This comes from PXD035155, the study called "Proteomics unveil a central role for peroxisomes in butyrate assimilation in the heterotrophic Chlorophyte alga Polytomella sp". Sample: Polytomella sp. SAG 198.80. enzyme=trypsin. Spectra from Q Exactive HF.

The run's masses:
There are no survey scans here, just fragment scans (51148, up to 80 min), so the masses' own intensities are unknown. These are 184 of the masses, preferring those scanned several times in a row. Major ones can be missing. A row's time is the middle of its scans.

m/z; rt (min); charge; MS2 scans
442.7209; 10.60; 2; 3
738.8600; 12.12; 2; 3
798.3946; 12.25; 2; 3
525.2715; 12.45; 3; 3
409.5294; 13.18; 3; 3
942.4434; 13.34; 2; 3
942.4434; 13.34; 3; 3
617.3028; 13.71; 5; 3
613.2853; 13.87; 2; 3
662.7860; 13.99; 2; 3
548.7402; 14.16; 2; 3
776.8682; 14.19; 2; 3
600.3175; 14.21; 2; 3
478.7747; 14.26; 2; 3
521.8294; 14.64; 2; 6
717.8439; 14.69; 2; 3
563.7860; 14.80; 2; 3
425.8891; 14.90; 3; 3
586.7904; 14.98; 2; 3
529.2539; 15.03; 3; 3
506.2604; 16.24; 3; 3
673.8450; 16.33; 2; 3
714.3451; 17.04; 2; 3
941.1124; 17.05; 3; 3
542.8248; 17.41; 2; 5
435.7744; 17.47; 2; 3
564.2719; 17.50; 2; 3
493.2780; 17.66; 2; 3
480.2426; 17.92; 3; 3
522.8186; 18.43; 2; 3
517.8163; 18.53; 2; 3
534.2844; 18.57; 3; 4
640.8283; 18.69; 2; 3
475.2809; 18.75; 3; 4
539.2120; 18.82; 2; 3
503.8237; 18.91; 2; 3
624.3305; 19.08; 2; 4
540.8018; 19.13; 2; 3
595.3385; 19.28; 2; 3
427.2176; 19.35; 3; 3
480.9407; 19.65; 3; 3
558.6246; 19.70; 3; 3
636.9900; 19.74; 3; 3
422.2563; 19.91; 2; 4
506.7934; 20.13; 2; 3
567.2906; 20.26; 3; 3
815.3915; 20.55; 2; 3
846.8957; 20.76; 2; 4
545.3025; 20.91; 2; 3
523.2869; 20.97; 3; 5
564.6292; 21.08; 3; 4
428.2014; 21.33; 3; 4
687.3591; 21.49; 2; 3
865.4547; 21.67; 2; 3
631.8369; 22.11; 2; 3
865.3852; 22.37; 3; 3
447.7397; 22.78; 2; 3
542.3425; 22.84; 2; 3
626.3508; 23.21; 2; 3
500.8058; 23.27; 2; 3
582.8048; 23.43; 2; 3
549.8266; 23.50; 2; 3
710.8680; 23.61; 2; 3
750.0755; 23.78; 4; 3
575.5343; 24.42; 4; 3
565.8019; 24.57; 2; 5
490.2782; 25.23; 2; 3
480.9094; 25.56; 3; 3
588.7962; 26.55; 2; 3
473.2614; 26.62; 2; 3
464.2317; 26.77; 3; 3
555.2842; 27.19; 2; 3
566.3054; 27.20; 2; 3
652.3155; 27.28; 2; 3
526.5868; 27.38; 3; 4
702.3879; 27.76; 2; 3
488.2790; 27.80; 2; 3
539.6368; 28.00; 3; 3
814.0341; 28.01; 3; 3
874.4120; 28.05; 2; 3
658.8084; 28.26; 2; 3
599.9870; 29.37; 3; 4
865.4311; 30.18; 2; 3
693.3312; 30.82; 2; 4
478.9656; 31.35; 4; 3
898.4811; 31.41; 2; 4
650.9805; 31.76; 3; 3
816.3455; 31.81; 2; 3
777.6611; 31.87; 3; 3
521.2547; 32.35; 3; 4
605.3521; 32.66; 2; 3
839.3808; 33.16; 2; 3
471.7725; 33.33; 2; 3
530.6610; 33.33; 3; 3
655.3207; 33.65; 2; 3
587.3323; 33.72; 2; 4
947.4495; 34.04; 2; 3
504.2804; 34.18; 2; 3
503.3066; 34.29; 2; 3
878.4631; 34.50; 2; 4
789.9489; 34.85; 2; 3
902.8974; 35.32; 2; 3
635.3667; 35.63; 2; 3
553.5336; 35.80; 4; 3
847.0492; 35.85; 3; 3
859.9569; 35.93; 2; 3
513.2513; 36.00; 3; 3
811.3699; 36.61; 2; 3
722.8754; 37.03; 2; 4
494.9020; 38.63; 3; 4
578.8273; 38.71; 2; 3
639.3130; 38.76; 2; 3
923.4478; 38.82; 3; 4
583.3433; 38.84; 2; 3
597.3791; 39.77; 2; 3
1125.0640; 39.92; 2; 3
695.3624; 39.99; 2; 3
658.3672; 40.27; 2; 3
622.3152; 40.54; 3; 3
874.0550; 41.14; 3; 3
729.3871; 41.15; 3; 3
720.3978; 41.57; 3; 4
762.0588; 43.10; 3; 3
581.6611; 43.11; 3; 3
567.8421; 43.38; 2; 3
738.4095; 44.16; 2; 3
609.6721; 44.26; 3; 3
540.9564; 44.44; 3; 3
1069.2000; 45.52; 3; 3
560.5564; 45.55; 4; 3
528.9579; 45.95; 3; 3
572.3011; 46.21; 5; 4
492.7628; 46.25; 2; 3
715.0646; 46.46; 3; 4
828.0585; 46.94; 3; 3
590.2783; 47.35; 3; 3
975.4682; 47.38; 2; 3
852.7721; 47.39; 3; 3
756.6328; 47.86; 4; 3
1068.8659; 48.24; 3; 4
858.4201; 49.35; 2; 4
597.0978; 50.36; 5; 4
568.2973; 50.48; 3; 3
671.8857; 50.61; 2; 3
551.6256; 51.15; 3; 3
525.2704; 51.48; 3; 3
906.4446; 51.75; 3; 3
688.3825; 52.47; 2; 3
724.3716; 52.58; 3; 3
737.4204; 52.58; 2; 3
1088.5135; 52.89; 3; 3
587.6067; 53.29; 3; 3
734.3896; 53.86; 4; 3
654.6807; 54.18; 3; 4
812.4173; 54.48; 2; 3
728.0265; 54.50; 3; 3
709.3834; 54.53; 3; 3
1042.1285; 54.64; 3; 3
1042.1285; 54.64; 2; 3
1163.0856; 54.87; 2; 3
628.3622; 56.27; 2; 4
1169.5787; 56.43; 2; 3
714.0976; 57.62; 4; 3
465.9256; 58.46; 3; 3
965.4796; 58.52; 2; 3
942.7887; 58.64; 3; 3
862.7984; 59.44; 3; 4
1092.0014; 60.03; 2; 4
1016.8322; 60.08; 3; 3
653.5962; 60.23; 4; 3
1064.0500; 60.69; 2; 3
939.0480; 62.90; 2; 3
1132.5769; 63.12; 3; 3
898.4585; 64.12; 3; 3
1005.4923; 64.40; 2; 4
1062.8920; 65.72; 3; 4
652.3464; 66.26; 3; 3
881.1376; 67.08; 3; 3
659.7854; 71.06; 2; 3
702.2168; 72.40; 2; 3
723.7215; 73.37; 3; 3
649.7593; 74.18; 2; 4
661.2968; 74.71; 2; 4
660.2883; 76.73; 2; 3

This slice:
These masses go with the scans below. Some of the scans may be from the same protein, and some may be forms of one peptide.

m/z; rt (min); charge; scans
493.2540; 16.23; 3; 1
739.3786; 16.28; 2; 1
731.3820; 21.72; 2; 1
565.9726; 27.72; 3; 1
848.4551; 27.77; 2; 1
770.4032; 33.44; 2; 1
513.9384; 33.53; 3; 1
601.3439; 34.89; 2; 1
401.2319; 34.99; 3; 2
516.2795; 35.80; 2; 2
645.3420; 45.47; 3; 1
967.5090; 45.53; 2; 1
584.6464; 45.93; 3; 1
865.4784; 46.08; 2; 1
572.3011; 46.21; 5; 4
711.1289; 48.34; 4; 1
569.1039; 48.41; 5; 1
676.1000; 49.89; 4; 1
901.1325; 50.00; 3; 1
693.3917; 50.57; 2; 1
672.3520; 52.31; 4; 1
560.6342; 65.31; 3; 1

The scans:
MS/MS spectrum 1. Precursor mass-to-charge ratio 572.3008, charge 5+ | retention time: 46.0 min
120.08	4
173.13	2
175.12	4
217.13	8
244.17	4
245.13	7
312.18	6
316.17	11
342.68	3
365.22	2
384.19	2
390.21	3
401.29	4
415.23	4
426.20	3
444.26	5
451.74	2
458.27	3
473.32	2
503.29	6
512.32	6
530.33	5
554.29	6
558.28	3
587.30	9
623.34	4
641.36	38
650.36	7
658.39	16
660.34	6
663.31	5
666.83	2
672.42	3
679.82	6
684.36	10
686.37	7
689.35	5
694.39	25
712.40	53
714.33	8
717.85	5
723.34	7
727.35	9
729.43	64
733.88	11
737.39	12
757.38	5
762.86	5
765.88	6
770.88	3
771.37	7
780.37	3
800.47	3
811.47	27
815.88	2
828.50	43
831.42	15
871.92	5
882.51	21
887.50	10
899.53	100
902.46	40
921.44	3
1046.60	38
Best candidate: M[Oxidation]PGLAHPHLC[Carbamidomethyl]LDSILEGISAGGAAGLKR 90%
From: 3-hydroxyacyl-CoA dehydrogenase (PPAR00522_LOCUS4198, A0A7S0UTE4, Polytomella parva)
Matched peaks:
120.08	4	?
173.13	2	?
175.12	4	y1
217.13	8	?
244.17	4	?
245.13	7	?
312.18	6	?
316.17	11	?
342.68	3	?
365.22	2	y8++
384.19	2	?
390.21	3	?
401.29	4	?
415.23	4	?
426.20	3	?
444.26	5	y10++
451.74	2	?
458.27	3	?
473.32	2	y4
503.29	6	?
512.32	6	?
530.33	5	?
554.29	6	?
558.28	3	?
587.30	9	?
623.34	4	?
641.36	38	y14-H2O++
650.36	7	y14++
658.39	16	?
660.34	6	?
663.31	5	?
666.83	2	?
672.42	3	y7
679.82	6	b12++
684.36	10	?
686.37	7	?
689.35	5	?
694.39	25	?
712.40	53	y8-NH3
714.33	8	b13-H2O++
717.85	5	?
723.34	7	b13++
727.35	9	?
729.43	64	y8
733.88	11	?
737.39	12	?
757.38	5	?
762.86	5	?
765.88	6	?
770.88	3	b14-H2O++
771.37	7	?
780.37	3	?
800.47	3	y9
811.47	27	?
815.88	2	?
828.50	43	?
831.42	15	?
871.92	5	?
882.51	21	?
887.50	10	y10
899.53	100	?
902.46	40	?
921.44	3	?
1046.60	38	?

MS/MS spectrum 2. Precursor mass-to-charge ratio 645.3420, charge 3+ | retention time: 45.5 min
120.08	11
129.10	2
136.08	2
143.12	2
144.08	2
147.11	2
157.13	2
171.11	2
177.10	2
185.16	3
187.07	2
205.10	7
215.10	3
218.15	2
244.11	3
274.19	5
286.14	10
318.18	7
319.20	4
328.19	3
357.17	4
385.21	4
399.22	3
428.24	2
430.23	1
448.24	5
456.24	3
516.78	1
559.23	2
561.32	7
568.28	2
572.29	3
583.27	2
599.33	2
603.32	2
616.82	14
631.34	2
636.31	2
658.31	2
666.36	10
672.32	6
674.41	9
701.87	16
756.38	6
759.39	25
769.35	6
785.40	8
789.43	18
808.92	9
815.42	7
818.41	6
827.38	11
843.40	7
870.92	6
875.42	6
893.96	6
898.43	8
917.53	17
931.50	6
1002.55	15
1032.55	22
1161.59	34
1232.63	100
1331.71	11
Best candidate: FGLVDAVAEDKDLLETAK 99%
From: 3-hydroxyacyl-CoA dehydrogenase (PPAR00522_LOCUS4198, A0A7S0UTE4, Polytomella parva)
Matched peaks:
120.08	11	immonium F
129.10	2	y1-H2O
136.08	2	?
143.12	2	int(GL-CO)
144.08	2	?
147.11	2	y1
157.13	2	?
171.11	2	int(GL)
177.10	2	a2
185.16	3	?
187.07	2	int(DA)
205.10	7	b2
215.10	3	int(VD)
218.15	2	y2
244.11	3	?
274.19	5	?
286.14	10	int(VDA)
318.18	7	b3
319.20	4	y3
328.19	3	int(LVD)
357.17	4	?
385.21	4	int(GLVD)
399.22	3	int(LVDA)
428.24	2	?
430.23	1	y4-H2O
448.24	5	y4
456.24	3	?
516.78	1	y9++
559.23	2	?
561.32	7	y5
568.28	2	?
572.29	3	y10-H2O++
583.27	2	?
599.33	2	?
603.32	2	b6
616.82	14	y11++
631.34	2	?
636.31	2	?
658.31	2	?
666.36	10	y12++
672.32	6	?
674.41	9	y6
701.87	16	y13++
756.38	6	?
759.39	25	y14++
769.35	6	?
785.40	8	?
789.43	18	y7
808.92	9	y15++
815.42	7	?
818.41	6	?
827.38	11	?
843.40	7	?
870.92	6	?
875.42	6	?
893.96	6	?
898.43	8	?
917.53	17	y8
931.50	6	?
1002.55	15	?
1032.55	22	y9
1161.59	34	y10
1232.63	100	y11
1331.71	11	y12

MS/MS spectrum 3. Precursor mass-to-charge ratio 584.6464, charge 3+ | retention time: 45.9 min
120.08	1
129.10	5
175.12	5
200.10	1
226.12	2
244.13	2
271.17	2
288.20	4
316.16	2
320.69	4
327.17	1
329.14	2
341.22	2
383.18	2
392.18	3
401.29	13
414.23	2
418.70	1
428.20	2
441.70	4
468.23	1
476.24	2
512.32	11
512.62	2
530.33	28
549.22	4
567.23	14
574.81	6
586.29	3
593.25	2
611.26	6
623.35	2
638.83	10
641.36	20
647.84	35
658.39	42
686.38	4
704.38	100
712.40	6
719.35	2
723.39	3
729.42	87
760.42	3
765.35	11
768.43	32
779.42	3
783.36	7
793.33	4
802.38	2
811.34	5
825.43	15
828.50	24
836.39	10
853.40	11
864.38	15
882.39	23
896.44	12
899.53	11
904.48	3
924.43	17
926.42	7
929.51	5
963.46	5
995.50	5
Best candidate: TDKLEPFAVAQEIIR plus a sodium ion in place of a proton (+21.982 Da), site not determined 85% / something else 15%
From: 3-hydroxyacyl-CoA dehydrogenase (PPAR00522_LOCUS4198, A0A7S0UTE4, Polytomella parva)
Matched peaks:
120.08	1	immonium F
129.10	5	?
175.12	5	y1
200.10	1	int(AQ)
226.12	2	?
244.13	2	int(DK)
271.17	2	y2-NH3
288.20	4	y2
316.16	2	int(PFA)
320.69	4	y5-H2O++
327.17	1	b3-H2O
329.14	2	int(AQE)
341.22	2	?
383.18	2	?
392.18	3	?
401.29	13	y3
414.23	2	?
418.70	1	?
428.20	2	?
441.70	4	?
468.23	1	?
476.24	2	?
512.32	11	y4-H2O
512.62	2	y13+++
530.33	28	y4
549.22	4	?
567.23	14	?
574.81	6	?
586.29	3	?
593.25	2	?
611.26	6	?
623.35	2	?
638.83	10	?
641.36	20	y5-NH3
647.84	35	y11++
658.39	42	y5
686.38	4	?
704.38	100	y12++
712.40	6	y6-NH3
719.35	2	?
723.39	3	?
729.42	87	y6
760.42	3	?
765.35	11	?
768.43	32	y13++
779.42	3	?
783.36	7	?
793.33	4	?
802.38	2	?
811.34	5	?
825.43	15	?
828.50	24	y7
836.39	10	?
853.40	11	b7
864.38	15	?
882.39	23	?
896.44	12	a8
899.53	11	y8
904.48	3	?
924.43	17	b8
926.42	7	?
929.51	5	?
963.46	5	?
995.50	5	?

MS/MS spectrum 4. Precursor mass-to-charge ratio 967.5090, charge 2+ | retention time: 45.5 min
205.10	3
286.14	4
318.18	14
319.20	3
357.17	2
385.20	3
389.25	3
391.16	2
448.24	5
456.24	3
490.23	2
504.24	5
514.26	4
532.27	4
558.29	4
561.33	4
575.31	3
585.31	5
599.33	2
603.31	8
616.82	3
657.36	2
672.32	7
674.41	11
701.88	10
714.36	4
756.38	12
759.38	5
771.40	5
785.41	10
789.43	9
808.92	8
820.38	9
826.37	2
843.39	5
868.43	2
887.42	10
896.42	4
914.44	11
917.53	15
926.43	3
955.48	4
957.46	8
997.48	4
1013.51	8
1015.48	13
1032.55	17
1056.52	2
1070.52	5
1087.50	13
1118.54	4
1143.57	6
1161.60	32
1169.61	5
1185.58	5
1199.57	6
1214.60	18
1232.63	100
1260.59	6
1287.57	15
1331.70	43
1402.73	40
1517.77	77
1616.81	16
The same neutral mass as scan 2, at another charge and at about the same time. Shared peaks include scan 2's y9, y10, y11, y11++, y12, y13++, y14++ and y15++.
Best candidate: FGLVDAVAEDKDLLETAK 99%
From: 3-hydroxyacyl-CoA dehydrogenase (PPAR00522_LOCUS4198, A0A7S0UTE4, Polytomella parva)
Matched peaks:
205.10	3	b2
286.14	4	int(VDA)
318.18	14	b3
319.20	3	y3
357.17	2	?
385.20	3	int(GLVD)
389.25	3	?
391.16	2	?
448.24	5	y4
456.24	3	?
490.23	2	?
504.24	5	?
514.26	4	b5-H2O
532.27	4	b5
558.29	4	?
561.33	4	y5
575.31	3	a6
585.31	5	b6-H2O
599.33	2	?
603.31	8	b6
616.82	3	y11++
657.36	2	?
672.32	7	?
674.41	11	y6
701.88	10	y13++
714.36	4	?
756.38	12	?
759.38	5	y14++
771.40	5	?
785.41	10	?
789.43	9	y7
808.92	8	y15++
820.38	9	?
826.37	2	?
843.39	5	?
868.43	2	?
887.42	10	?
896.42	4	?
914.44	11	?
917.53	15	y8
926.43	3	?
955.48	4	?
957.46	8	?
997.48	4	?
1013.51	8	?
1015.48	13	?
1032.55	17	y9
1056.52	2	?
1070.52	5	?
1087.50	13	?
1118.54	4	?
1143.57	6	?
1161.60	32	y10
1169.61	5	?
1185.58	5	?
1199.57	6	?
1214.60	18	?
1232.63	100	y11
1260.59	6	b12
1287.57	15	?
1331.70	43	y12
1402.73	40	y13
1517.77	77	y14
1616.81	16	?

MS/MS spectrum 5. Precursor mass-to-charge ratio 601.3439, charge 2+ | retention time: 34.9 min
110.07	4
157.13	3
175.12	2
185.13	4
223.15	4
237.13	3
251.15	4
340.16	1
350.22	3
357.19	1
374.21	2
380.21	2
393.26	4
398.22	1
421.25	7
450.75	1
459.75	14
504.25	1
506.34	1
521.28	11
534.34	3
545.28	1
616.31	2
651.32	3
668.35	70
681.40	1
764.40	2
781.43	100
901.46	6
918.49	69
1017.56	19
Best candidate: ALVHLFFAQR 99%
From: 3-hydroxyacyl-CoA dehydrogenase (PPAR00522_LOCUS4198, A0A7S0UTE4, Polytomella parva)
Matched peaks:
110.07	4	immonium H
157.13	3	a2
175.12	2	y1
185.13	4	b2
223.15	4	int(HL-CO)
237.13	3	int(VH)
251.15	4	int(HL)
340.16	1	?
350.22	3	int(LVH)
357.19	1	y3-NH3
374.21	2	y3
380.21	2	?
393.26	4	a4
398.22	1	int(HLF)
421.25	7	b4
450.75	1	?
459.75	14	y7++
504.25	1	y4-NH3
506.34	1	a5
521.28	11	y4
534.34	3	b5
545.28	1	int(HLFF)
616.31	2	?
651.32	3	y5-NH3
668.35	70	y5
681.40	1	b6
764.40	2	y6-NH3
781.43	100	y6
901.46	6	y7-NH3
918.49	69	y7
1017.56	19	y8

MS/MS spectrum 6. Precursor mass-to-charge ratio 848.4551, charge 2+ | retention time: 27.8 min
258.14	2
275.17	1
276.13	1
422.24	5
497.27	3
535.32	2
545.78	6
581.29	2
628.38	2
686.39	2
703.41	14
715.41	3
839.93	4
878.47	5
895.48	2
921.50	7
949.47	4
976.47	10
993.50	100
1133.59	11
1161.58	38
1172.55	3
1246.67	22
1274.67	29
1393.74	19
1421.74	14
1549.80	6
Best candidate: RVTGTLSYDPALFQK 99%
From: 3-hydroxyacyl-CoA dehydrogenase (PPAR00522_LOCUS4198, A0A7S0UTE4, Polytomella parva)
Matched peaks:
258.14	2	y2-NH3
275.17	1	y2
276.13	1	int(FQ)
422.24	5	y3
497.27	3	?
535.32	2	y4
545.78	6	b10++
581.29	2	b11++
628.38	2	b6
686.39	2	y6-NH3
703.41	14	y6
715.41	3	b7
839.93	4	?
878.47	5	b8
895.48	2	?
921.50	7	?
949.47	4	?
976.47	10	b9-NH3
993.50	100	b9
1133.59	11	a11
1161.58	38	b11
1172.55	3	?
1246.67	22	a12
1274.67	29	b12
1393.74	19	a13
1421.74	14	b13
1549.80	6	b14

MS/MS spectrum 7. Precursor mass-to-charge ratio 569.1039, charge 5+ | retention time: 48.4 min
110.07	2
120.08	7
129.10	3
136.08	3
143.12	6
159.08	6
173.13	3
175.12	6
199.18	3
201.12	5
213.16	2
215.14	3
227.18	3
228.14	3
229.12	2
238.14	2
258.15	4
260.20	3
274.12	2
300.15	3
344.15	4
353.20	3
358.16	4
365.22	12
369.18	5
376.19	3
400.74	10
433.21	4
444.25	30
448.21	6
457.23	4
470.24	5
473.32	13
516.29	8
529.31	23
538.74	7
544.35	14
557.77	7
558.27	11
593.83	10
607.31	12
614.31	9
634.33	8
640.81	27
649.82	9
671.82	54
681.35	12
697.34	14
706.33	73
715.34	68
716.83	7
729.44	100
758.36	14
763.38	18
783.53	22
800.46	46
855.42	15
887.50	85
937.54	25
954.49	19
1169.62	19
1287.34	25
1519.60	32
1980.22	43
Compared with scan 1, this peptide measures about 15.98 Da lighter. Shared peaks include scan 1's y1, y4, y8, y8++, y9, y10 and y10++. Shifted by that mass, divided by the ion's charge: that scan's b12++ to 671.82, b13++ to 715.34.
Best candidate: MPGLAHPHLC[Carbamidomethyl]LDSILEGISAGGAAGLKR 99%
From: 3-hydroxyacyl-CoA dehydrogenase (PPAR00522_LOCUS4198, A0A7S0UTE4, Polytomella parva)
Matched peaks:
110.07	2	immonium H
120.08	7	?
129.10	3	?
136.08	3	?
143.12	6	?
159.08	6	?
173.13	3	int(SI-CO)
175.12	6	y1
199.18	3	int(IL-CO)
201.12	5	int(SI)
213.16	2	?
215.14	3	?
227.18	3	int(IL)
228.14	3	?
229.12	2	int(LD)
238.14	2	?
258.15	4	int(GIS)
260.20	3	?
274.12	2	int(LC[Carbamidomethyl])
300.15	3	int(LEG)
344.15	4	?
353.20	3	?
358.16	4	?
365.22	12	y8++
369.18	5	?
376.19	3	?
400.74	10	y9++
433.21	4	?
444.25	30	y10++
448.21	6	b12+++
457.23	4	?
470.24	5	b5
473.32	13	y4
516.29	8	?
529.31	23	y12++
538.74	7	?
544.35	14	y5
557.77	7	b10++
558.27	11	?
593.83	10	y13++
607.31	12	b6
614.31	9	b11++
634.33	8	?
640.81	27	?
649.82	9	?
671.82	54	b12++
681.35	12	?
697.34	14	?
706.33	73	b13-H2O++
715.34	68	b13++
716.83	7	?
729.44	100	y8
758.36	14	?
763.38	18	?
783.53	22	?
800.46	46	y9
855.42	15	?
887.50	85	y10
937.54	25	?
954.49	19	b9
1169.62	19	y13-NH3
1287.34	25	?
1519.60	32	?
1980.22	43	?

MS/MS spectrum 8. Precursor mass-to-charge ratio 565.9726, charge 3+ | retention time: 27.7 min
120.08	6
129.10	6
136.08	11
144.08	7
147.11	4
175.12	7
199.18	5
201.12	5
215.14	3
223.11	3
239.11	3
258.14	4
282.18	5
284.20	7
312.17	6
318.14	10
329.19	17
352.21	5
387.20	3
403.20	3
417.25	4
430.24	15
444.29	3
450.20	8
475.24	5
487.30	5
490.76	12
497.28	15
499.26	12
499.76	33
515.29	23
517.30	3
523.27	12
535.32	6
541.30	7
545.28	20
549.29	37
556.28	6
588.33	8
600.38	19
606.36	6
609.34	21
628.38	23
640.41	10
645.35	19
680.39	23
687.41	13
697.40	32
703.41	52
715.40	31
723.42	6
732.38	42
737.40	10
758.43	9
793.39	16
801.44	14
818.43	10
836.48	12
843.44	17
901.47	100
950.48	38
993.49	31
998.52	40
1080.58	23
The same neutral mass as scan 6, at another charge and at about the same time. Shared peaks include scan 6's b6, b7, b9, y4 and y6.
Best candidate: RVTGTLSYDPALFQK 99%
From: 3-hydroxyacyl-CoA dehydrogenase (PPAR00522_LOCUS4198, A0A7S0UTE4, Polytomella parva)
Matched peaks:
120.08	6	b2-NH3++
129.10	6	y1-H2O
136.08	11	immonium Y
144.08	7	?
147.11	4	y1
175.12	7	?
199.18	5	?
201.12	5	?
215.14	3	?
223.11	3	?
239.11	3	?
258.14	4	y2-NH3
282.18	5	int(PAL)
284.20	7	?
312.17	6	?
318.14	10	?
329.19	17	?
352.21	5	y6++
387.20	3	?
403.20	3	?
417.25	4	?
430.24	15	?
444.29	3	?
450.20	8	?
475.24	5	?
487.30	5	a5
490.76	12	?
497.28	15	b5-H2O
499.26	12	?
499.76	33	?
515.29	23	b5
517.30	3	?
523.27	12	?
535.32	6	y4
541.30	7	?
545.28	20	?
549.29	37	?
556.28	6	?
588.33	8	?
600.38	19	a6
606.36	6	y5
609.34	21	?
628.38	23	b6
640.41	10	?
645.35	19	?
680.39	23	?
687.41	13	a7
697.40	32	b7-H2O
703.41	52	y6
715.40	31	b7
723.42	6	?
732.38	42	?
737.40	10	?
758.43	9	?
793.39	16	?
801.44	14	?
818.43	10	y7
836.48	12	?
843.44	17	?
901.47	100	?
950.48	38	?
993.49	31	b9
998.52	40	?
1080.58	23	?

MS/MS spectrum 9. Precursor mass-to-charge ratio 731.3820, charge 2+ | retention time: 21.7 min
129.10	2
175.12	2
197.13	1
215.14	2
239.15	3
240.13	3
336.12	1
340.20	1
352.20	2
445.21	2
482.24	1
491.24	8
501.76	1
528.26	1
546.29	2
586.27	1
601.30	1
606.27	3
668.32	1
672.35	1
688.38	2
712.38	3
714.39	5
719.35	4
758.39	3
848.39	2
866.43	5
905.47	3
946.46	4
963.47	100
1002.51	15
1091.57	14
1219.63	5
Best candidate: EIQKPFLDAGMGR 99%
From: 3-hydroxyacyl-CoA dehydrogenase (PPAR00522_LOCUS4198, A0A7S0UTE4, Polytomella parva)
Matched peaks:
129.10	2	?
175.12	2	y1
197.13	1	?
215.14	2	a2
239.15	3	?
240.13	3	?
336.12	1	?
340.20	1	?
352.20	2	?
445.21	2	?
482.24	1	y9++
491.24	8	y5
501.76	1	?
528.26	1	?
546.29	2	y10++
586.27	1	?
601.30	1	int(PFLDAG)
606.27	3	y6
668.32	1	?
672.35	1	?
688.38	2	?
712.38	3	?
714.39	5	?
719.35	4	y7
758.39	3	?
848.39	2	?
866.43	5	y8
905.47	3	?
946.46	4	y9-NH3
963.47	100	y9
1002.51	15	?
1091.57	14	y10
1219.63	5	y11

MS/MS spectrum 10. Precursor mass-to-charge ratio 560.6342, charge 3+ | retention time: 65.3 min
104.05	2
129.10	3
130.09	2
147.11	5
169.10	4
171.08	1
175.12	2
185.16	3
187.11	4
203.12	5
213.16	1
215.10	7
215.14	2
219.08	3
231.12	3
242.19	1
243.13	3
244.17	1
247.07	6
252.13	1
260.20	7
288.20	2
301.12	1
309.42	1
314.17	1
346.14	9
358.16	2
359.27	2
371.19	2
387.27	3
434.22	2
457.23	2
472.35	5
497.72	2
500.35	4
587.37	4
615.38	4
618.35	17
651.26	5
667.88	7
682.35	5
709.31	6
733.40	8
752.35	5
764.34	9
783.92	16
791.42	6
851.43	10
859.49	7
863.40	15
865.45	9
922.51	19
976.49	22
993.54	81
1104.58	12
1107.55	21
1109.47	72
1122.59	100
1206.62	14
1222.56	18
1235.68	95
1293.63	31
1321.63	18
Best candidate: VDMVIEAALEDLVLK plus a sodium ion in place of a proton (+21.982 Da), site not determined 90%
From: 3-hydroxyacyl-CoA dehydrogenase (PPAR00522_LOCUS4198, A0A7S0UTE4, Polytomella parva)
Matched peaks:
104.05	2	immonium M
129.10	3	y1-H2O
130.09	2	y1-NH3
147.11	5	y1
169.10	4	?
171.08	1	?
175.12	2	?
185.16	3	int(VI-CO)
187.11	4	a2
203.12	5	int(MV-CO)
213.16	1	int(VI)
215.10	7	b2
215.14	2	int(IE-CO)
219.08	3	int(DM-CO)
231.12	3	int(MV)
242.19	1	y2-H2O
243.13	3	int(IE)
244.17	1	?
247.07	6	int(DM)
252.13	1	?
260.20	7	y2
288.20	2	?
301.12	1	?
309.42	1	?
314.17	1	int(IEA)
346.14	9	b3
358.16	2	?
359.27	2	y3
371.19	2	?
387.27	3	?
434.22	2	?
457.23	2	?
472.35	5	y4
497.72	2	?
500.35	4	?
587.37	4	y5
615.38	4	?
618.35	17	y11++
651.26	5	?
667.88	7	y12++
682.35	5	?
709.31	6	?
733.40	8	y13++
752.35	5	?
764.34	9	?
783.92	16	?
791.42	6	?
851.43	10	?
859.49	7	?
863.40	15	?
865.45	9	?
922.51	19	y8
976.49	22	?
993.54	81	?
1104.58	12	y10-H2O
1107.55	21	?
1109.47	72	?
1122.59	100	y10
1206.62	14	?
1222.56	18	?
1235.68	95	y11
1293.63	31	a12
1321.63	18	b12

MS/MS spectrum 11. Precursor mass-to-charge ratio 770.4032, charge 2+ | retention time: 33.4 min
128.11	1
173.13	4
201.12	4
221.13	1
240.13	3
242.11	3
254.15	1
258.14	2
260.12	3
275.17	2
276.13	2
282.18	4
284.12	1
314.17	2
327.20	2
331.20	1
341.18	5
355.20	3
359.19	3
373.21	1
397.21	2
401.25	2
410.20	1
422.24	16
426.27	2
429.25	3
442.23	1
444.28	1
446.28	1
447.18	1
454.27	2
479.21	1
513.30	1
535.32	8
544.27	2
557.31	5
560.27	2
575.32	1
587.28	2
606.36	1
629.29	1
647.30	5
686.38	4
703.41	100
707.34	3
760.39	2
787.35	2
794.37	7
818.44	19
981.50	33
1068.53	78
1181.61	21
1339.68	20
Relative to scan 6, this peptide measures about 156.10 Da lighter. The peaks in common include that scan's y2, y3, y4 and y6.
Best candidate: VTGTLSYDPALFQK 99%
From: 3-hydroxyacyl-CoA dehydrogenase (PPAR00522_LOCUS4198, A0A7S0UTE4, Polytomella parva)
Matched peaks:
128.11	1	?
173.13	4	a2
201.12	4	b2
221.13	1	?
240.13	3	b3-H2O
242.11	3	int(TGT-H2O)
254.15	1	?
258.14	2	b3
260.12	3	int(TGT)
275.17	2	y2
276.13	2	int(FQ)
282.18	4	int(PAL)
284.12	1	int(DPA)
314.17	2	?
327.20	2	?
331.20	1	a4
341.18	5	b4-H2O
355.20	3	?
359.19	3	b4
373.21	1	int(TGTL)
397.21	2	int(DPAL)
401.25	2	?
410.20	1	?
422.24	16	y3
426.27	2	?
429.25	3	int(PALF)
442.23	1	?
444.28	1	?
446.28	1	?
447.18	1	int(YDPA)
454.27	2	b5-H2O
479.21	1	int(LSYD)
513.30	1	?
535.32	8	y4
544.27	2	?
557.31	5	int(PALFQ)
560.27	2	?
575.32	1	?
587.28	2	?
606.36	1	y5
629.29	1	?
647.30	5	?
686.38	4	y6-NH3
703.41	100	y6
707.34	3	?
760.39	2	?
787.35	2	?
794.37	7	?
818.44	19	y7
981.50	33	y8
1068.53	78	y9
1181.61	21	y10
1339.68	20	y12

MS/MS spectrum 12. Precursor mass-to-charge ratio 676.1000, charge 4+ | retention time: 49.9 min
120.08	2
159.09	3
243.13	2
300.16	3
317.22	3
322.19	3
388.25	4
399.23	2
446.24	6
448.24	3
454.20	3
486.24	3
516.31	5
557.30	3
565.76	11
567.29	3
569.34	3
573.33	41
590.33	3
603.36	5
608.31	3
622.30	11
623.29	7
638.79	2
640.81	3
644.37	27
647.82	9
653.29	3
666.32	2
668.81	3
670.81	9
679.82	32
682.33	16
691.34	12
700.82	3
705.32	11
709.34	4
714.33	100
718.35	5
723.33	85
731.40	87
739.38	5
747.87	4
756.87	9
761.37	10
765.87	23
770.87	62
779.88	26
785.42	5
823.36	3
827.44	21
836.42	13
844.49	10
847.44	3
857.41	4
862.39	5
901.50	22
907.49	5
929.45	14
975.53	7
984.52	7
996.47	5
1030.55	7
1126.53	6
Compared with scan 1, this peptide measures about 156.10 Da lighter. Recurring here: that scan's b12++ and b13++. Moved by the same mass: that scan's y4 to 317.22 (y3 here), y7 to 516.31 (y6 here), y8 to 573.33 (y7 here), y9 to 644.37 (y8 here), y10 to 731.40 (y9 here).
Best candidate: M[Oxidation]PGLAHPHLC[Carbamidomethyl]LDSILEGISAGGAAGLK 99%
From: 3-hydroxyacyl-CoA dehydrogenase (PPAR00522_LOCUS4198, A0A7S0UTE4, Polytomella parva)
Matched peaks:
120.08	2	?
159.09	3	?
243.13	2	int(LE)
300.16	3	int(LEG)
317.22	3	y3
322.19	3	int(LAH)
388.25	4	y4
399.23	2	?
446.24	6	?
448.24	3	?
454.20	3	?
486.24	3	b5
516.31	5	y6
557.30	3	?
565.76	11	b10++
567.29	3	?
569.34	3	?
573.33	41	y7
590.33	3	?
603.36	5	?
608.31	3	?
622.30	11	b11++
623.29	7	b6
638.79	2	?
640.81	3	?
644.37	27	y8
647.82	9	?
653.29	3	?
666.32	2	?
668.81	3	?
670.81	9	b12-H2O++
679.82	32	b12++
682.33	16	?
691.34	12	?
700.82	3	?
705.32	11	?
709.34	4	?
714.33	100	b13-H2O++
718.35	5	?
723.33	85	b13++
731.40	87	y9
739.38	5	?
747.87	4	?
756.87	9	?
761.37	10	?
765.87	23	?
770.87	62	b14-H2O++
779.88	26	b14++
785.42	5	?
823.36	3	?
827.44	21	?
836.42	13	b15++
844.49	10	y10
847.44	3	?
857.41	4	b8
862.39	5	?
901.50	22	y11
907.49	5	?
929.45	14	b17++
975.53	7	?
984.52	7	?
996.47	5	?
1030.55	7	y12
1126.53	6	?

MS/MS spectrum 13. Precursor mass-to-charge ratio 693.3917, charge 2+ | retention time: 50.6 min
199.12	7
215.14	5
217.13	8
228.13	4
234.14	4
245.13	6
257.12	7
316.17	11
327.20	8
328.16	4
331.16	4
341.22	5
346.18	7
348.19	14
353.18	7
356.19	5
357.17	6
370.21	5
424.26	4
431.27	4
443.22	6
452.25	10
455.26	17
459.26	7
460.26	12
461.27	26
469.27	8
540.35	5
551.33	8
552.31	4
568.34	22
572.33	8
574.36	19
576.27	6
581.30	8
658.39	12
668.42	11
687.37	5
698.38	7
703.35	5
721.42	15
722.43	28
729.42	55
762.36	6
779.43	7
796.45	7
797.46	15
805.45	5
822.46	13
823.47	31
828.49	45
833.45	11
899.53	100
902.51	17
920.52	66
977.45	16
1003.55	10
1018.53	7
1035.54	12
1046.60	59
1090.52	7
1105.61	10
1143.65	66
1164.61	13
Against scan 3, the neutral mass is about 366.15 Da lighter. The peaks in common include scan 3's y5, y6, y7 and y8.
Best candidate: LEPFAVAQEIIR 99%
From: 3-hydroxyacyl-CoA dehydrogenase (PPAR00522_LOCUS4198, A0A7S0UTE4, Polytomella parva)
Matched peaks:
199.12	7	?
215.14	5	a2
217.13	8	?
228.13	4	?
234.14	4	?
245.13	6	?
257.12	7	?
316.17	11	int(PFA)
327.20	8	?
328.16	4	?
331.16	4	?
341.22	5	?
346.18	7	?
348.19	14	?
353.18	7	?
356.19	5	?
357.17	6	?
370.21	5	int(AVAQ)
424.26	4	?
431.27	4	?
443.22	6	?
452.25	10	?
455.26	17	?
459.26	7	?
460.26	12	?
461.27	26	?
469.27	8	?
540.35	5	?
551.33	8	?
552.31	4	?
568.34	22	?
572.33	8	y10++
574.36	19	?
576.27	6	?
581.30	8	?
658.39	12	y5
668.42	11	?
687.37	5	?
698.38	7	?
703.35	5	?
721.42	15	?
722.43	28	?
729.42	55	y6
762.36	6	?
779.43	7	?
796.45	7	?
797.46	15	?
805.45	5	?
822.46	13	?
823.47	31	?
828.49	45	y7
833.45	11	?
899.53	100	y8
902.51	17	?
920.52	66	?
977.45	16	?
1003.55	10	?
1018.53	7	?
1035.54	12	?
1046.60	59	y9
1090.52	7	?
1105.61	10	?
1143.65	66	y10
1164.61	13	?

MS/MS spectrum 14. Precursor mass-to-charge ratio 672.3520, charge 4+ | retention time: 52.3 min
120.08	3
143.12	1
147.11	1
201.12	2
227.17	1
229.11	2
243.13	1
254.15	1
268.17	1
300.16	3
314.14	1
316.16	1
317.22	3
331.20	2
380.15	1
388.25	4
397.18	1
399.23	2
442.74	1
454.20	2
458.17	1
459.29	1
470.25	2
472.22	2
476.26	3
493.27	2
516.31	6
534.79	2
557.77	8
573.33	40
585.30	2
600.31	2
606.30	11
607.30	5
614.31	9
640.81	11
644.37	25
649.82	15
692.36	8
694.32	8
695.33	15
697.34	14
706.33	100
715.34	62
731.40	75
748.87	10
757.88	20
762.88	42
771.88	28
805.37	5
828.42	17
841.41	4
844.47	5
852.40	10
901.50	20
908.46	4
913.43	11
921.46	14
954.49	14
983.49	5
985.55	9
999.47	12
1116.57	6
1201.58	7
Best candidate: MPGLAHPHLC[Carbamidomethyl]LDSILEGISAGGAAGLK at M+1 99%
From: 3-hydroxyacyl-CoA dehydrogenase (PPAR00522_LOCUS4198, A0A7S0UTE4, Polytomella parva)
Matched peaks:
120.08	3	?
143.12	1	?
147.11	1	y1
201.12	2	int(SI)
227.17	1	int(IL)
229.11	2	?
243.13	1	int(LE)
254.15	1	?
268.17	1	int(PGL)
300.16	3	int(LEG)
314.14	1	?
316.16	1	?
317.22	3	y3
331.20	2	?
380.15	1	?
388.25	4	y4
397.18	1	?
399.23	2	?
442.74	1	y11-NH3++
454.20	2	?
458.17	1	?
459.29	1	y5
470.25	2	?
472.22	2	?
476.26	3	int(PGLAH)
493.27	2	?
516.31	6	y6
534.79	2	?
557.77	8	b10++
573.33	40	y7
585.30	2	?
600.31	2	?
606.30	11	?
607.30	5	b6
614.31	9	b11++
640.81	11	?
644.37	25	y8
649.82	15	?
692.36	8	?
694.32	8	?
695.33	15	?
697.34	14	?
706.33	100	b13-H2O++
715.34	62	b13++
731.40	75	y9
748.87	10	?
757.88	20	?
762.88	42	b14-H2O++
771.88	28	b14++
805.37	5	?
828.42	17	b15++
841.41	4	b8
844.47	5	?
852.40	10	?
901.50	20	y11
908.46	4	?
913.43	11	?
921.46	14	b17++
954.49	14	b9
983.49	5	?
985.55	9	?
999.47	12	?
1116.57	6	?
1201.58	7	?

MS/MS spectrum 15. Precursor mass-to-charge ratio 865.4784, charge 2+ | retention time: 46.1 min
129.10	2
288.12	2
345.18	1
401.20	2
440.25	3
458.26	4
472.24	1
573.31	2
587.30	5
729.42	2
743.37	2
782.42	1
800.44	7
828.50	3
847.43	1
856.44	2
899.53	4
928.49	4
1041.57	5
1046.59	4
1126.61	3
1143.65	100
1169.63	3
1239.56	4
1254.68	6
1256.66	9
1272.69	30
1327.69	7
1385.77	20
Relative to scan 3, this peptide measures about 21.98 Da lighter. The peaks in common include scan 3's y6, y7 and y8.
Best candidate: TDKLEPFAVAQEIIR 99%
From: 3-hydroxyacyl-CoA dehydrogenase (PPAR00522_LOCUS4198, A0A7S0UTE4, Polytomella parva)
Matched peaks:
129.10	2	?
288.12	2	?
345.18	1	b3
401.20	2	?
440.25	3	b4-H2O
458.26	4	b4
472.24	1	?
573.31	2	?
587.30	5	b5
729.42	2	y6
743.37	2	?
782.42	1	?
800.44	7	?
828.50	3	y7
847.43	1	?
856.44	2	?
899.53	4	y8
928.49	4	?
1041.57	5	?
1046.59	4	y9
1126.61	3	?
1143.65	100	y10
1169.63	3	?
1239.56	4	?
1254.68	6	y11-H2O
1256.66	9	?
1272.69	30	y11
1327.69	7	?
1385.77	20	y12

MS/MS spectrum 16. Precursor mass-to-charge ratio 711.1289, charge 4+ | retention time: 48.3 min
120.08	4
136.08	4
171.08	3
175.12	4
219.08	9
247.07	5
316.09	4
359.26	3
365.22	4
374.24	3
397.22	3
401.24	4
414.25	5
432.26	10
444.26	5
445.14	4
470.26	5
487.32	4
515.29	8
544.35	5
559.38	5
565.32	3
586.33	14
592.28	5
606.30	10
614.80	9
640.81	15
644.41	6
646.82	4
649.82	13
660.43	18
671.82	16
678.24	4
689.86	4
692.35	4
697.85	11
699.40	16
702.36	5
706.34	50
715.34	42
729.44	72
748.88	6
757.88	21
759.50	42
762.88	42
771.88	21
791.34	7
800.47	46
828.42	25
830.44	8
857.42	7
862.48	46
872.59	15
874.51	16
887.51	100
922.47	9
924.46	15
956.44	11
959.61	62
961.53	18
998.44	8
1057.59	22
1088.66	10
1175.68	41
The same neutral mass as scan 7, at another charge and at about the same time. Recurring here: scan 7's b13++, y1, y5, y8, y8++, y9, y10 and y10++.
Best candidate: MPGLAHPHLC[Carbamidomethyl]LDSILEGISAGGAAGLKR 90%
From: 3-hydroxyacyl-CoA dehydrogenase (PPAR00522_LOCUS4198, A0A7S0UTE4, Polytomella parva)
Matched peaks:
120.08	4	?
136.08	4	?
171.08	3	?
175.12	4	y1
219.08	9	?
247.07	5	?
316.09	4	?
359.26	3	?
365.22	4	y8++
374.24	3	?
397.22	3	?
401.24	4	?
414.25	5	?
432.26	10	?
444.26	5	y10++
445.14	4	?
470.26	5	?
487.32	4	?
515.29	8	?
544.35	5	y5
559.38	5	?
565.32	3	?
586.33	14	?
592.28	5	?
606.30	10	?
614.80	9	?
640.81	15	?
644.41	6	?
646.82	4	?
649.82	13	?
660.43	18	?
671.82	16	b12++
678.24	4	?
689.86	4	?
692.35	4	?
697.85	11	?
699.40	16	?
702.36	5	?
706.34	50	b13-H2O++
715.34	42	b13++
729.44	72	y8
748.88	6	?
757.88	21	?
759.50	42	?
762.88	42	b14-H2O++
771.88	21	b14++
791.34	7	?
800.47	46	y9
828.42	25	b15++
830.44	8	?
857.42	7	?
862.48	46	?
872.59	15	?
874.51	16	?
887.51	100	y10
922.47	9	?
924.46	15	?
956.44	11	?
959.61	62	?
961.53	18	?
998.44	8	?
1057.59	22	y12
1088.66	10	?
1175.68	41	?

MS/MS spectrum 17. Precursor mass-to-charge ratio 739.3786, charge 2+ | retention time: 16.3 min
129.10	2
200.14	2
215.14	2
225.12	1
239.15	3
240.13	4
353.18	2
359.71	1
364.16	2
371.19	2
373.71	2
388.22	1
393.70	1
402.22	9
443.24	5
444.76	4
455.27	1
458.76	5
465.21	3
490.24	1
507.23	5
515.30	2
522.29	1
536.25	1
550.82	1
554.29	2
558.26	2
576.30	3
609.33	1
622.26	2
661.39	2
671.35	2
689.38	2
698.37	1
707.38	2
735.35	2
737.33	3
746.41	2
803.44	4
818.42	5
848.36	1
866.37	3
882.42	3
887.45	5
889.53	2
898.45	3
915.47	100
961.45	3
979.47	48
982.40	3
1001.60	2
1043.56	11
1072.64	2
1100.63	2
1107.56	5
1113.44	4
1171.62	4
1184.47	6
Relative to scan 9, this peptide measures about 15.99 Da heavier. Shifted by that mass: scan 9's y5 to 507.23, y6 to 622.26, y7 to 735.35, y8 to 882.42, y9 to 979.47.
Best candidate: EIQKPFLDAGM[Oxidation]GR 99%
From: 3-hydroxyacyl-CoA dehydrogenase (PPAR00522_LOCUS4198, A0A7S0UTE4, Polytomella parva)
Matched peaks:
129.10	2	?
200.14	2	?
215.14	2	a2
225.12	1	b2-H2O
239.15	3	?
240.13	4	?
353.18	2	b3-H2O
359.71	1	?
364.16	2	?
371.19	2	b3
373.71	2	?
388.22	1	?
393.70	1	?
402.22	9	?
443.24	5	y5-CH4SO
444.76	4	?
455.27	1	?
458.76	5	?
465.21	3	?
490.24	1	y9++
507.23	5	y5
515.30	2	?
522.29	1	y10-CH4SO++
536.25	1	?
550.82	1	?
554.29	2	y10++
558.26	2	y6-CH4SO
576.30	3	?
609.33	1	?
622.26	2	y6
661.39	2	?
671.35	2	y7-CH4SO
689.38	2	?
698.37	1	?
707.38	2	parent-CH4SO++
735.35	2	y7
737.33	3	?
746.41	2	?
803.44	4	?
818.42	5	y8-CH4SO
848.36	1	?
866.37	3	?
882.42	3	y8
887.45	5	?
889.53	2	?
898.45	3	?
915.47	100	y9-CH4SO
961.45	3	y9-H2O
979.47	48	y9
982.40	3	?
1001.60	2	?
1043.56	11	y10-CH4SO
1072.64	2	?
1100.63	2	?
1107.56	5	y10
1113.44	4	?
1171.62	4	y11-CH4SO
1184.47	6	?

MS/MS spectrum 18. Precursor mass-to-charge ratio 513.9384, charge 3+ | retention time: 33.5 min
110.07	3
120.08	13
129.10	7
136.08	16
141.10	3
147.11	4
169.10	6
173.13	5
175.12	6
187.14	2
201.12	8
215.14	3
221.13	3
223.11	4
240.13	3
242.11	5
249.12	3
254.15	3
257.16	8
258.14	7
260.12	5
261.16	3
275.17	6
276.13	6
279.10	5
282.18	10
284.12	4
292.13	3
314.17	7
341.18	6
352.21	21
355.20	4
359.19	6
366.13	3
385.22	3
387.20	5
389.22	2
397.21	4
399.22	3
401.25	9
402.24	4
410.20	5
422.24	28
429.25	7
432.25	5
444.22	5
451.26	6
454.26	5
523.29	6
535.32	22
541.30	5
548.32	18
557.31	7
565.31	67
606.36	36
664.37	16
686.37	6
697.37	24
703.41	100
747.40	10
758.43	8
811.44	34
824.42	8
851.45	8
The same neutral mass as scan 11, in a different charge state and at about the same time. The peaks in common include that scan's b2, b3, b4, y2, y3, y4, y5 and y6.
Best candidate: VTGTLSYDPALFQK 99%
From: 3-hydroxyacyl-CoA dehydrogenase (PPAR00522_LOCUS4198, A0A7S0UTE4, Polytomella parva)
Matched peaks:
110.07	3	?
120.08	13	immonium F
129.10	7	y1-H2O
136.08	16	immonium Y
141.10	3	int(PA-CO)
147.11	4	y1
169.10	6	int(PA)
173.13	5	a2
175.12	6	?
187.14	2	int(TL-CO)
201.12	8	b2
215.14	3	int(TL)
221.13	3	?
223.11	4	?
240.13	3	b3-H2O
242.11	5	int(TGT-H2O)
249.12	3	?
254.15	3	?
257.16	8	y2-H2O
258.14	7	b3
260.12	5	int(TGT)
261.16	3	int(LF)
275.17	6	y2
276.13	6	int(FQ)
279.10	5	int(YD)
282.18	10	int(PAL)
284.12	4	int(DPA)
292.13	3	?
314.17	7	?
341.18	6	b4-H2O
352.21	21	y6++
355.20	4	?
359.19	6	b4
366.13	3	int(SYD)
385.22	3	?
387.20	5	?
389.22	2	?
397.21	4	?
399.22	3	?
401.25	9	?
402.24	4	?
410.20	5	?
422.24	28	y3
429.25	7	int(PALF)
432.25	5	?
444.22	5	?
451.26	6	?
454.26	5	b5-H2O
523.29	6	?
535.32	22	y4
541.30	5	b6-H2O
548.32	18	?
557.31	7	int(PALFQ)
565.31	67	?
606.36	36	y5
664.37	16	?
686.37	6	?
697.37	24	?
703.41	100	y6
747.40	10	?
758.43	8	?
811.44	34	?
824.42	8	?
851.45	8	?

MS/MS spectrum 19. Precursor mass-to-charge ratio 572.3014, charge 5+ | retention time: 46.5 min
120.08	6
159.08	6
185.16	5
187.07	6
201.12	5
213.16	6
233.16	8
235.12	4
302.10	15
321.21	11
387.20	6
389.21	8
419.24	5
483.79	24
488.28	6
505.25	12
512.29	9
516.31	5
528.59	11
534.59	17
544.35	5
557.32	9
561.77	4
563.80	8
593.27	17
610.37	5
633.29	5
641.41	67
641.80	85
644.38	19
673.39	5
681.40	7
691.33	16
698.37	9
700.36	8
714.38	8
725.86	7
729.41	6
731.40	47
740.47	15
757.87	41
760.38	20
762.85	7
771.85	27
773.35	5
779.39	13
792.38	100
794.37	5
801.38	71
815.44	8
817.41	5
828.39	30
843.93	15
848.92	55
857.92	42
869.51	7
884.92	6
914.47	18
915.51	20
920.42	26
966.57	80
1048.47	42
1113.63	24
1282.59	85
Compared with scan 12, this peptide measures about 156.10 Da heavier. The peaks in common include that scan's y6 and y9. Shifted by that mass, divided by the ion's charge: that scan's b6 to 779.39 (b7 here), b11++ to 700.36 (b12++ here), b12++ to 757.87 (b13++ here), b13++ to 801.38 (b14++ here), b14++ to 857.92 (b15++ here).
Best candidate: RM[Oxidation]PGLAHPHLC[Carbamidomethyl]LDSILEGISAGGAAGLK 90%
From: 3-hydroxyacyl-CoA dehydrogenase (PPAR00522_LOCUS4198, A0A7S0UTE4, Polytomella parva)
Matched peaks:
120.08	6	?
159.08	6	?
185.16	5	?
187.07	6	?
201.12	5	?
213.16	6	?
233.16	8	?
235.12	4	?
302.10	15	?
321.21	11	?
387.20	6	?
389.21	8	?
419.24	5	int(LAHP)
483.79	24	?
488.28	6	?
505.25	12	?
512.29	9	?
516.31	5	y6
528.59	11	?
534.59	17	b14+++
544.35	5	?
557.32	9	?
561.77	4	?
563.80	8	b10++
593.27	17	?
610.37	5	?
633.29	5	?
641.41	67	?
641.80	85	?
644.38	19	?
673.39	5	?
681.40	7	?
691.33	16	?
698.37	9	?
700.36	8	b12++
714.38	8	?
725.86	7	?
729.41	6	?
731.40	47	y9
740.47	15	?
757.87	41	b13++
760.38	20	?
762.85	7	?
771.85	27	?
773.35	5	?
779.39	13	b7
792.38	100	b14-H2O++
794.37	5	?
801.38	71	b14++
815.44	8	?
817.41	5	?
828.39	30	?
843.93	15	?
848.92	55	b15-H2O++
857.92	42	b15++
869.51	7	?
884.92	6	?
914.47	18	b16++
915.51	20	?
920.42	26	?
966.57	80	?
1048.47	42	?
1113.63	24	?
1282.59	85	?
Looks chimeric with: IFQVIFPEVPGALKR (3+, m/z 572.01): 389.21 (b3), 488.28 (b4), 544.35 (y5), 641.41 (y6), 740.47 (y7), 869.51 (y8), 966.57 (y9), 1113.63 (y10)

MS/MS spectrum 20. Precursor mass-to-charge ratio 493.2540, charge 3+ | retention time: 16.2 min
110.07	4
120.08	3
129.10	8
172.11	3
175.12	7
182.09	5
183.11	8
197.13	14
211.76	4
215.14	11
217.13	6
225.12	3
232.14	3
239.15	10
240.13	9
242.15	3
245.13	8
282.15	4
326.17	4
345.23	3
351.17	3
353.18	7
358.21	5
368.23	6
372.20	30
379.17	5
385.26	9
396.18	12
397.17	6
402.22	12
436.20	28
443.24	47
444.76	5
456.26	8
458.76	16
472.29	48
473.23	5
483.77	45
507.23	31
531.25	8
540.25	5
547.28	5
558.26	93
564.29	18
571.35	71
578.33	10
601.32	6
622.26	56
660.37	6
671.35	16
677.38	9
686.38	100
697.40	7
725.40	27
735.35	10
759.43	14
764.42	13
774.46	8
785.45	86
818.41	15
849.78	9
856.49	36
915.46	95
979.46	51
Same neutral mass as scan 17, in a different charge state and at about the same time. Shared peaks include that scan's y5, y6, y7 and y9.
Best candidate: EIQKPFLDAGM[Oxidation]GR 99%
From: 3-hydroxyacyl-CoA dehydrogenase (PPAR00522_LOCUS4198, A0A7S0UTE4, Polytomella parva)
Matched peaks:
110.07	4	?
120.08	3	immonium F
129.10	8	?
172.11	3	?
175.12	7	y1
182.09	5	?
183.11	8	?
197.13	14	?
211.76	4	?
215.14	11	a2
217.13	6	?
225.12	3	b2-H2O
232.14	3	y2
239.15	10	?
240.13	9	?
242.15	3	?
245.13	8	?
282.15	4	?
326.17	4	?
345.23	3	?
351.17	3	?
353.18	7	b3-H2O
358.21	5	int(PFL)
368.23	6	?
372.20	30	y4-CH4SO
379.17	5	y3
385.26	9	?
396.18	12	?
397.17	6	?
402.22	12	?
436.20	28	y4
443.24	47	y5-CH4SO
444.76	5	?
456.26	8	?
458.76	16	?
472.29	48	?
473.23	5	?
483.77	45	?
507.23	31	y5
531.25	8	?
540.25	5	?
547.28	5	?
558.26	93	y6-CH4SO
564.29	18	?
571.35	71	?
578.33	10	b5-H2O
601.32	6	?
622.26	56	y6
660.37	6	?
671.35	16	y7-CH4SO
677.38	9	?
686.38	100	?
697.40	7	?
725.40	27	b6-H2O
735.35	10	y7
759.43	14	?
764.42	13	?
774.46	8	?
785.45	86	?
818.41	15	y8-CH4SO
849.78	9	?
856.49	36	b7
915.46	95	y9-CH4SO
979.46	51	y9

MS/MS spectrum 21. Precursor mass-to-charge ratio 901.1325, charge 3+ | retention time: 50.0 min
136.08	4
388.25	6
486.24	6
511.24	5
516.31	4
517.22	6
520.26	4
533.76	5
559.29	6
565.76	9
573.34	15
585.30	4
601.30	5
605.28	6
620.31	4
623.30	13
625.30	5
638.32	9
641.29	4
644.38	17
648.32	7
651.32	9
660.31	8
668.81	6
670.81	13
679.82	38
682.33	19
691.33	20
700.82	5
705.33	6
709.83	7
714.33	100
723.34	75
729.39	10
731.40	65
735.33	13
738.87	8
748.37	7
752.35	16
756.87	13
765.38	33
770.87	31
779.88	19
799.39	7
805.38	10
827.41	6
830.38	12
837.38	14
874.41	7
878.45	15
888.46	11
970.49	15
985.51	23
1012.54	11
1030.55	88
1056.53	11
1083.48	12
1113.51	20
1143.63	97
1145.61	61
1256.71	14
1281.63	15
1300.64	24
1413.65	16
Same neutral mass as scan 12, at another charge and at about the same time. Recurring here: that scan's b13++, b14++, y4, y6, y7, y8, y9 and y12.
Best candidate: M[Oxidation]PGLAHPHLC[Carbamidomethyl]LDSILEGISAGGAAGLK 99%
From: 3-hydroxyacyl-CoA dehydrogenase (PPAR00522_LOCUS4198, A0A7S0UTE4, Polytomella parva)
Matched peaks:
136.08	4	?
388.25	6	y4
486.24	6	b5
511.24	5	?
516.31	4	y6
517.22	6	?
520.26	4	?
533.76	5	?
559.29	6	?
565.76	9	b10++
573.34	15	y7
585.30	4	?
601.30	5	?
605.28	6	b6-H2O
620.31	4	?
623.30	13	b6
625.30	5	?
638.32	9	?
641.29	4	?
644.38	17	y8
648.32	7	?
651.32	9	?
660.31	8	?
668.81	6	?
670.81	13	b12-H2O++
679.82	38	b12++
682.33	19	?
691.33	20	?
700.82	5	?
705.33	6	?
709.83	7	?
714.33	100	b13-H2O++
723.34	75	b13++
729.39	10	?
731.40	65	y9
735.33	13	?
738.87	8	?
748.37	7	?
752.35	16	?
756.87	13	?
765.38	33	?
770.87	31	b14-H2O++
779.88	19	b14++
799.39	7	?
805.38	10	?
827.41	6	b15-H2O++
830.38	12	?
837.38	14	?
874.41	7	?
878.45	15	?
888.46	11	?
970.49	15	b9
985.51	23	?
1012.54	11	y12-H2O
1030.55	88	y12
1056.53	11	?
1083.48	12	?
1113.51	20	?
1143.63	97	y13
1145.61	61	?
1256.71	14	y14
1281.63	15	?
1300.64	24	?
1413.65	16	?

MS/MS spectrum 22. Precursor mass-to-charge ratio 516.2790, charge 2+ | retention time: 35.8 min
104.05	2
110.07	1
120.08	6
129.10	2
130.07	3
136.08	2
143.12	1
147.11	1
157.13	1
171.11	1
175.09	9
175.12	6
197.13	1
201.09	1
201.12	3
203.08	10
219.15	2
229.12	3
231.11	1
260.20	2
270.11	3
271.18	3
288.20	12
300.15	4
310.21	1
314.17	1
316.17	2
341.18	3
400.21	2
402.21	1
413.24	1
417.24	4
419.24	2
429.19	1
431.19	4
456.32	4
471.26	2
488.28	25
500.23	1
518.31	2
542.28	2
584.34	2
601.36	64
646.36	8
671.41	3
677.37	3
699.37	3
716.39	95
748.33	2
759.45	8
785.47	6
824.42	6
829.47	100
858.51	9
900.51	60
Best candidate: MALDIAELR 99%
From: 3-hydroxyacyl-CoA dehydrogenase (PPAR00522_LOCUS4198, A0A7S0UTE4, Polytomella parva)
Matched peaks:
104.05	2	immonium M
110.07	1	?
120.08	6	?
129.10	2	?
130.07	3	?
136.08	2	?
143.12	1	?
147.11	1	?
157.13	1	?
171.11	1	?
175.09	9	a2
175.12	6	y1
197.13	1	?
201.09	1	int(AE)
201.12	3	int(LD-CO)
203.08	10	b2
219.15	2	?
229.12	3	int(LD)
231.11	1	?
260.20	2	?
270.11	3	?
271.18	3	y2-NH3
288.20	12	y2
300.15	4	int(ALD)
310.21	1	?
314.17	1	int(IAE)
316.17	2	b3
341.18	3	?
400.21	2	y3-NH3
402.21	1	?
413.24	1	int(ALDI)
417.24	4	y3
419.24	2	?
429.19	1	int(DIAE)
431.19	4	b4
456.32	4	?
471.26	2	y4-NH3
488.28	25	y4
500.23	1	?
518.31	2	?
542.28	2	?
584.34	2	y5-NH3
601.36	64	y5
646.36	8	?
671.41	3	?
677.37	3	?
699.37	3	y6-NH3
716.39	95	y6
748.33	2	?
759.45	8	?
785.47	6	?
824.42	6	?
829.47	100	y7
858.51	9	?
900.51	60	y8
Looks chimeric with: AVVIQVPFR (2+, m/z 514.81): 171.11 (b2), 419.24 (y3), 518.31 (y4), 646.36 (y5), 759.45 (y6), 858.51 (y7)

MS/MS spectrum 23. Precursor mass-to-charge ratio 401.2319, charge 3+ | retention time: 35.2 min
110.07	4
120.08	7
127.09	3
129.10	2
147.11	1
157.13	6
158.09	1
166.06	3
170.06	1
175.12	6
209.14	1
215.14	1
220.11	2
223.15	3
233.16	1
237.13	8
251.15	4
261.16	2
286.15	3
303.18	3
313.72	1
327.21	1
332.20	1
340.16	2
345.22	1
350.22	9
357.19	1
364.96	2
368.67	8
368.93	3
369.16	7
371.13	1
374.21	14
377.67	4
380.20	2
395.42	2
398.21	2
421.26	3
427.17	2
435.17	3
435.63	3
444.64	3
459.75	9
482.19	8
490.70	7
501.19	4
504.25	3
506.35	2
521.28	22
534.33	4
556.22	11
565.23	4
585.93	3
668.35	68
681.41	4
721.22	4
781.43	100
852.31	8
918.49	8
The same neutral mass as scan 5, at another charge and at about the same time. The peaks in common include that scan's b6, y1, y3, y4, y5, y6, y7 and y7++.
Best candidate: ALVHLFFAQR 99%
From: 3-hydroxyacyl-CoA dehydrogenase (PPAR00522_LOCUS4198, A0A7S0UTE4, Polytomella parva)
Matched peaks:
110.07	4	immonium H
120.08	7	immonium F
127.09	3	?
129.10	2	?
147.11	1	?
157.13	6	a2
158.09	1	y1-NH3
166.06	3	?
170.06	1	?
175.12	6	y1
209.14	1	int(VH-CO)
215.14	1	?
220.11	2	?
223.15	3	int(HL-CO)
233.16	1	int(LF-CO)
237.13	8	int(VH)
251.15	4	int(HL)
261.16	2	int(LF)
286.15	3	y2-NH3
303.18	3	y2
313.72	1	?
327.21	1	?
332.20	1	b6-H2O++
340.16	2	?
345.22	1	?
350.22	9	int(LVH)
357.19	1	y3-NH3
364.96	2	?
368.67	8	?
368.93	3	?
369.16	7	?
371.13	1	?
374.21	14	y3
377.67	4	?
380.20	2	?
395.42	2	?
398.21	2	int(HLF)
421.26	3	b4
427.17	2	?
435.17	3	?
435.63	3	?
444.64	3	?
459.75	9	y7++
482.19	8	?
490.70	7	?
501.19	4	?
504.25	3	y4-NH3
506.35	2	a5
521.28	22	y4
534.33	4	b5
556.22	11	?
565.23	4	?
585.93	3	?
668.35	68	y5
681.41	4	b6
721.22	4	?
781.43	100	y6
852.31	8	?
918.49	8	y7

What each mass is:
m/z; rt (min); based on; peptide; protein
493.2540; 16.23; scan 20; EIQKPFLDAGM[Oxidation]GR; 3-hydroxyacyl-CoA dehydrogenase (A0A7S0UTE4)
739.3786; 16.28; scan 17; EIQKPFLDAGM[Oxidation]GR; 3-hydroxyacyl-CoA dehydrogenase (A0A7S0UTE4)
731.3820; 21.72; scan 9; EIQKPFLDAGMGR; 3-hydroxyacyl-CoA dehydrogenase (A0A7S0UTE4)
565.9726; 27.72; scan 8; RVTGTLSYDPALFQK; 3-hydroxyacyl-CoA dehydrogenase (A0A7S0UTE4)
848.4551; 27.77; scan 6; RVTGTLSYDPALFQK; 3-hydroxyacyl-CoA dehydrogenase (A0A7S0UTE4)
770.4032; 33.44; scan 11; VTGTLSYDPALFQK; 3-hydroxyacyl-CoA dehydrogenase (A0A7S0UTE4)
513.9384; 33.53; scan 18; VTGTLSYDPALFQK; 3-hydroxyacyl-CoA dehydrogenase (A0A7S0UTE4)
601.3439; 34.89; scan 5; ALVHLFFAQR; 3-hydroxyacyl-CoA dehydrogenase (A0A7S0UTE4)
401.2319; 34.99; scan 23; ALVHLFFAQR; 3-hydroxyacyl-CoA dehydrogenase (A0A7S0UTE4)
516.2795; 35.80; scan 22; MALDIAELR; 3-hydroxyacyl-CoA dehydrogenase (A0A7S0UTE4)
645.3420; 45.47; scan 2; FGLVDAVAEDKDLLETAK; 3-hydroxyacyl-CoA dehydrogenase (A0A7S0UTE4)
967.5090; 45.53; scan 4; FGLVDAVAEDKDLLETAK; 3-hydroxyacyl-CoA dehydrogenase (A0A7S0UTE4)
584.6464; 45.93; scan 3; TDKLEPFAVAQEIIR, carrying a sodium ion in place of a proton (+21.982 Da) at an undetermined site; 3-hydroxyacyl-CoA dehydrogenase (A0A7S0UTE4)
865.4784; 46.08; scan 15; TDKLEPFAVAQEIIR; 3-hydroxyacyl-CoA dehydrogenase (A0A7S0UTE4)
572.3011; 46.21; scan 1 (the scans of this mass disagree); M[Oxidation]PGLAHPHLC[Carbamidomethyl]LDSILEGISAGGAAGLKR; 3-hydroxyacyl-CoA dehydrogenase (A0A7S0UTE4)
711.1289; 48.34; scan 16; MPGLAHPHLC[Carbamidomethyl]LDSILEGISAGGAAGLKR; 3-hydroxyacyl-CoA dehydrogenase (A0A7S0UTE4)
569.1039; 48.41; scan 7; MPGLAHPHLC[Carbamidomethyl]LDSILEGISAGGAAGLKR; 3-hydroxyacyl-CoA dehydrogenase (A0A7S0UTE4)
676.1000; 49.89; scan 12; M[Oxidation]PGLAHPHLC[Carbamidomethyl]LDSILEGISAGGAAGLK; 3-hydroxyacyl-CoA dehydrogenase (A0A7S0UTE4)
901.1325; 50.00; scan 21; M[Oxidation]PGLAHPHLC[Carbamidomethyl]LDSILEGISAGGAAGLK; 3-hydroxyacyl-CoA dehydrogenase (A0A7S0UTE4)
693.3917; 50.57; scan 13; LEPFAVAQEIIR; 3-hydroxyacyl-CoA dehydrogenase (A0A7S0UTE4)
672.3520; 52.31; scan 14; MPGLAHPHLC[Carbamidomethyl]LDSILEGISAGGAAGLK at M+1; 3-hydroxyacyl-CoA dehydrogenase (A0A7S0UTE4)
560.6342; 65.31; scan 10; VDMVIEAALEDLVLK, carrying a sodium ion in place of a proton (+21.982 Da) at an undetermined site; 3-hydroxyacyl-CoA dehydrogenase (A0A7S0UTE4)

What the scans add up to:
- Scans 1, 2, 3, 4, 5, 6, 7, 8, 9, 10, 11, 12, 13, 14, 15, 16, 17, 18, 19, 20, 21, 22 and 23: 12 peptides of 3-hydroxyacyl-CoA dehydrogenase (PPAR00522_LOCUS4198, A0A7S0UTE4, Polytomella parva). These scans cover residues 174-191, 193-201, 211-225, 234-262, 278-287, 335-347 and 372-401 of its 747 residues.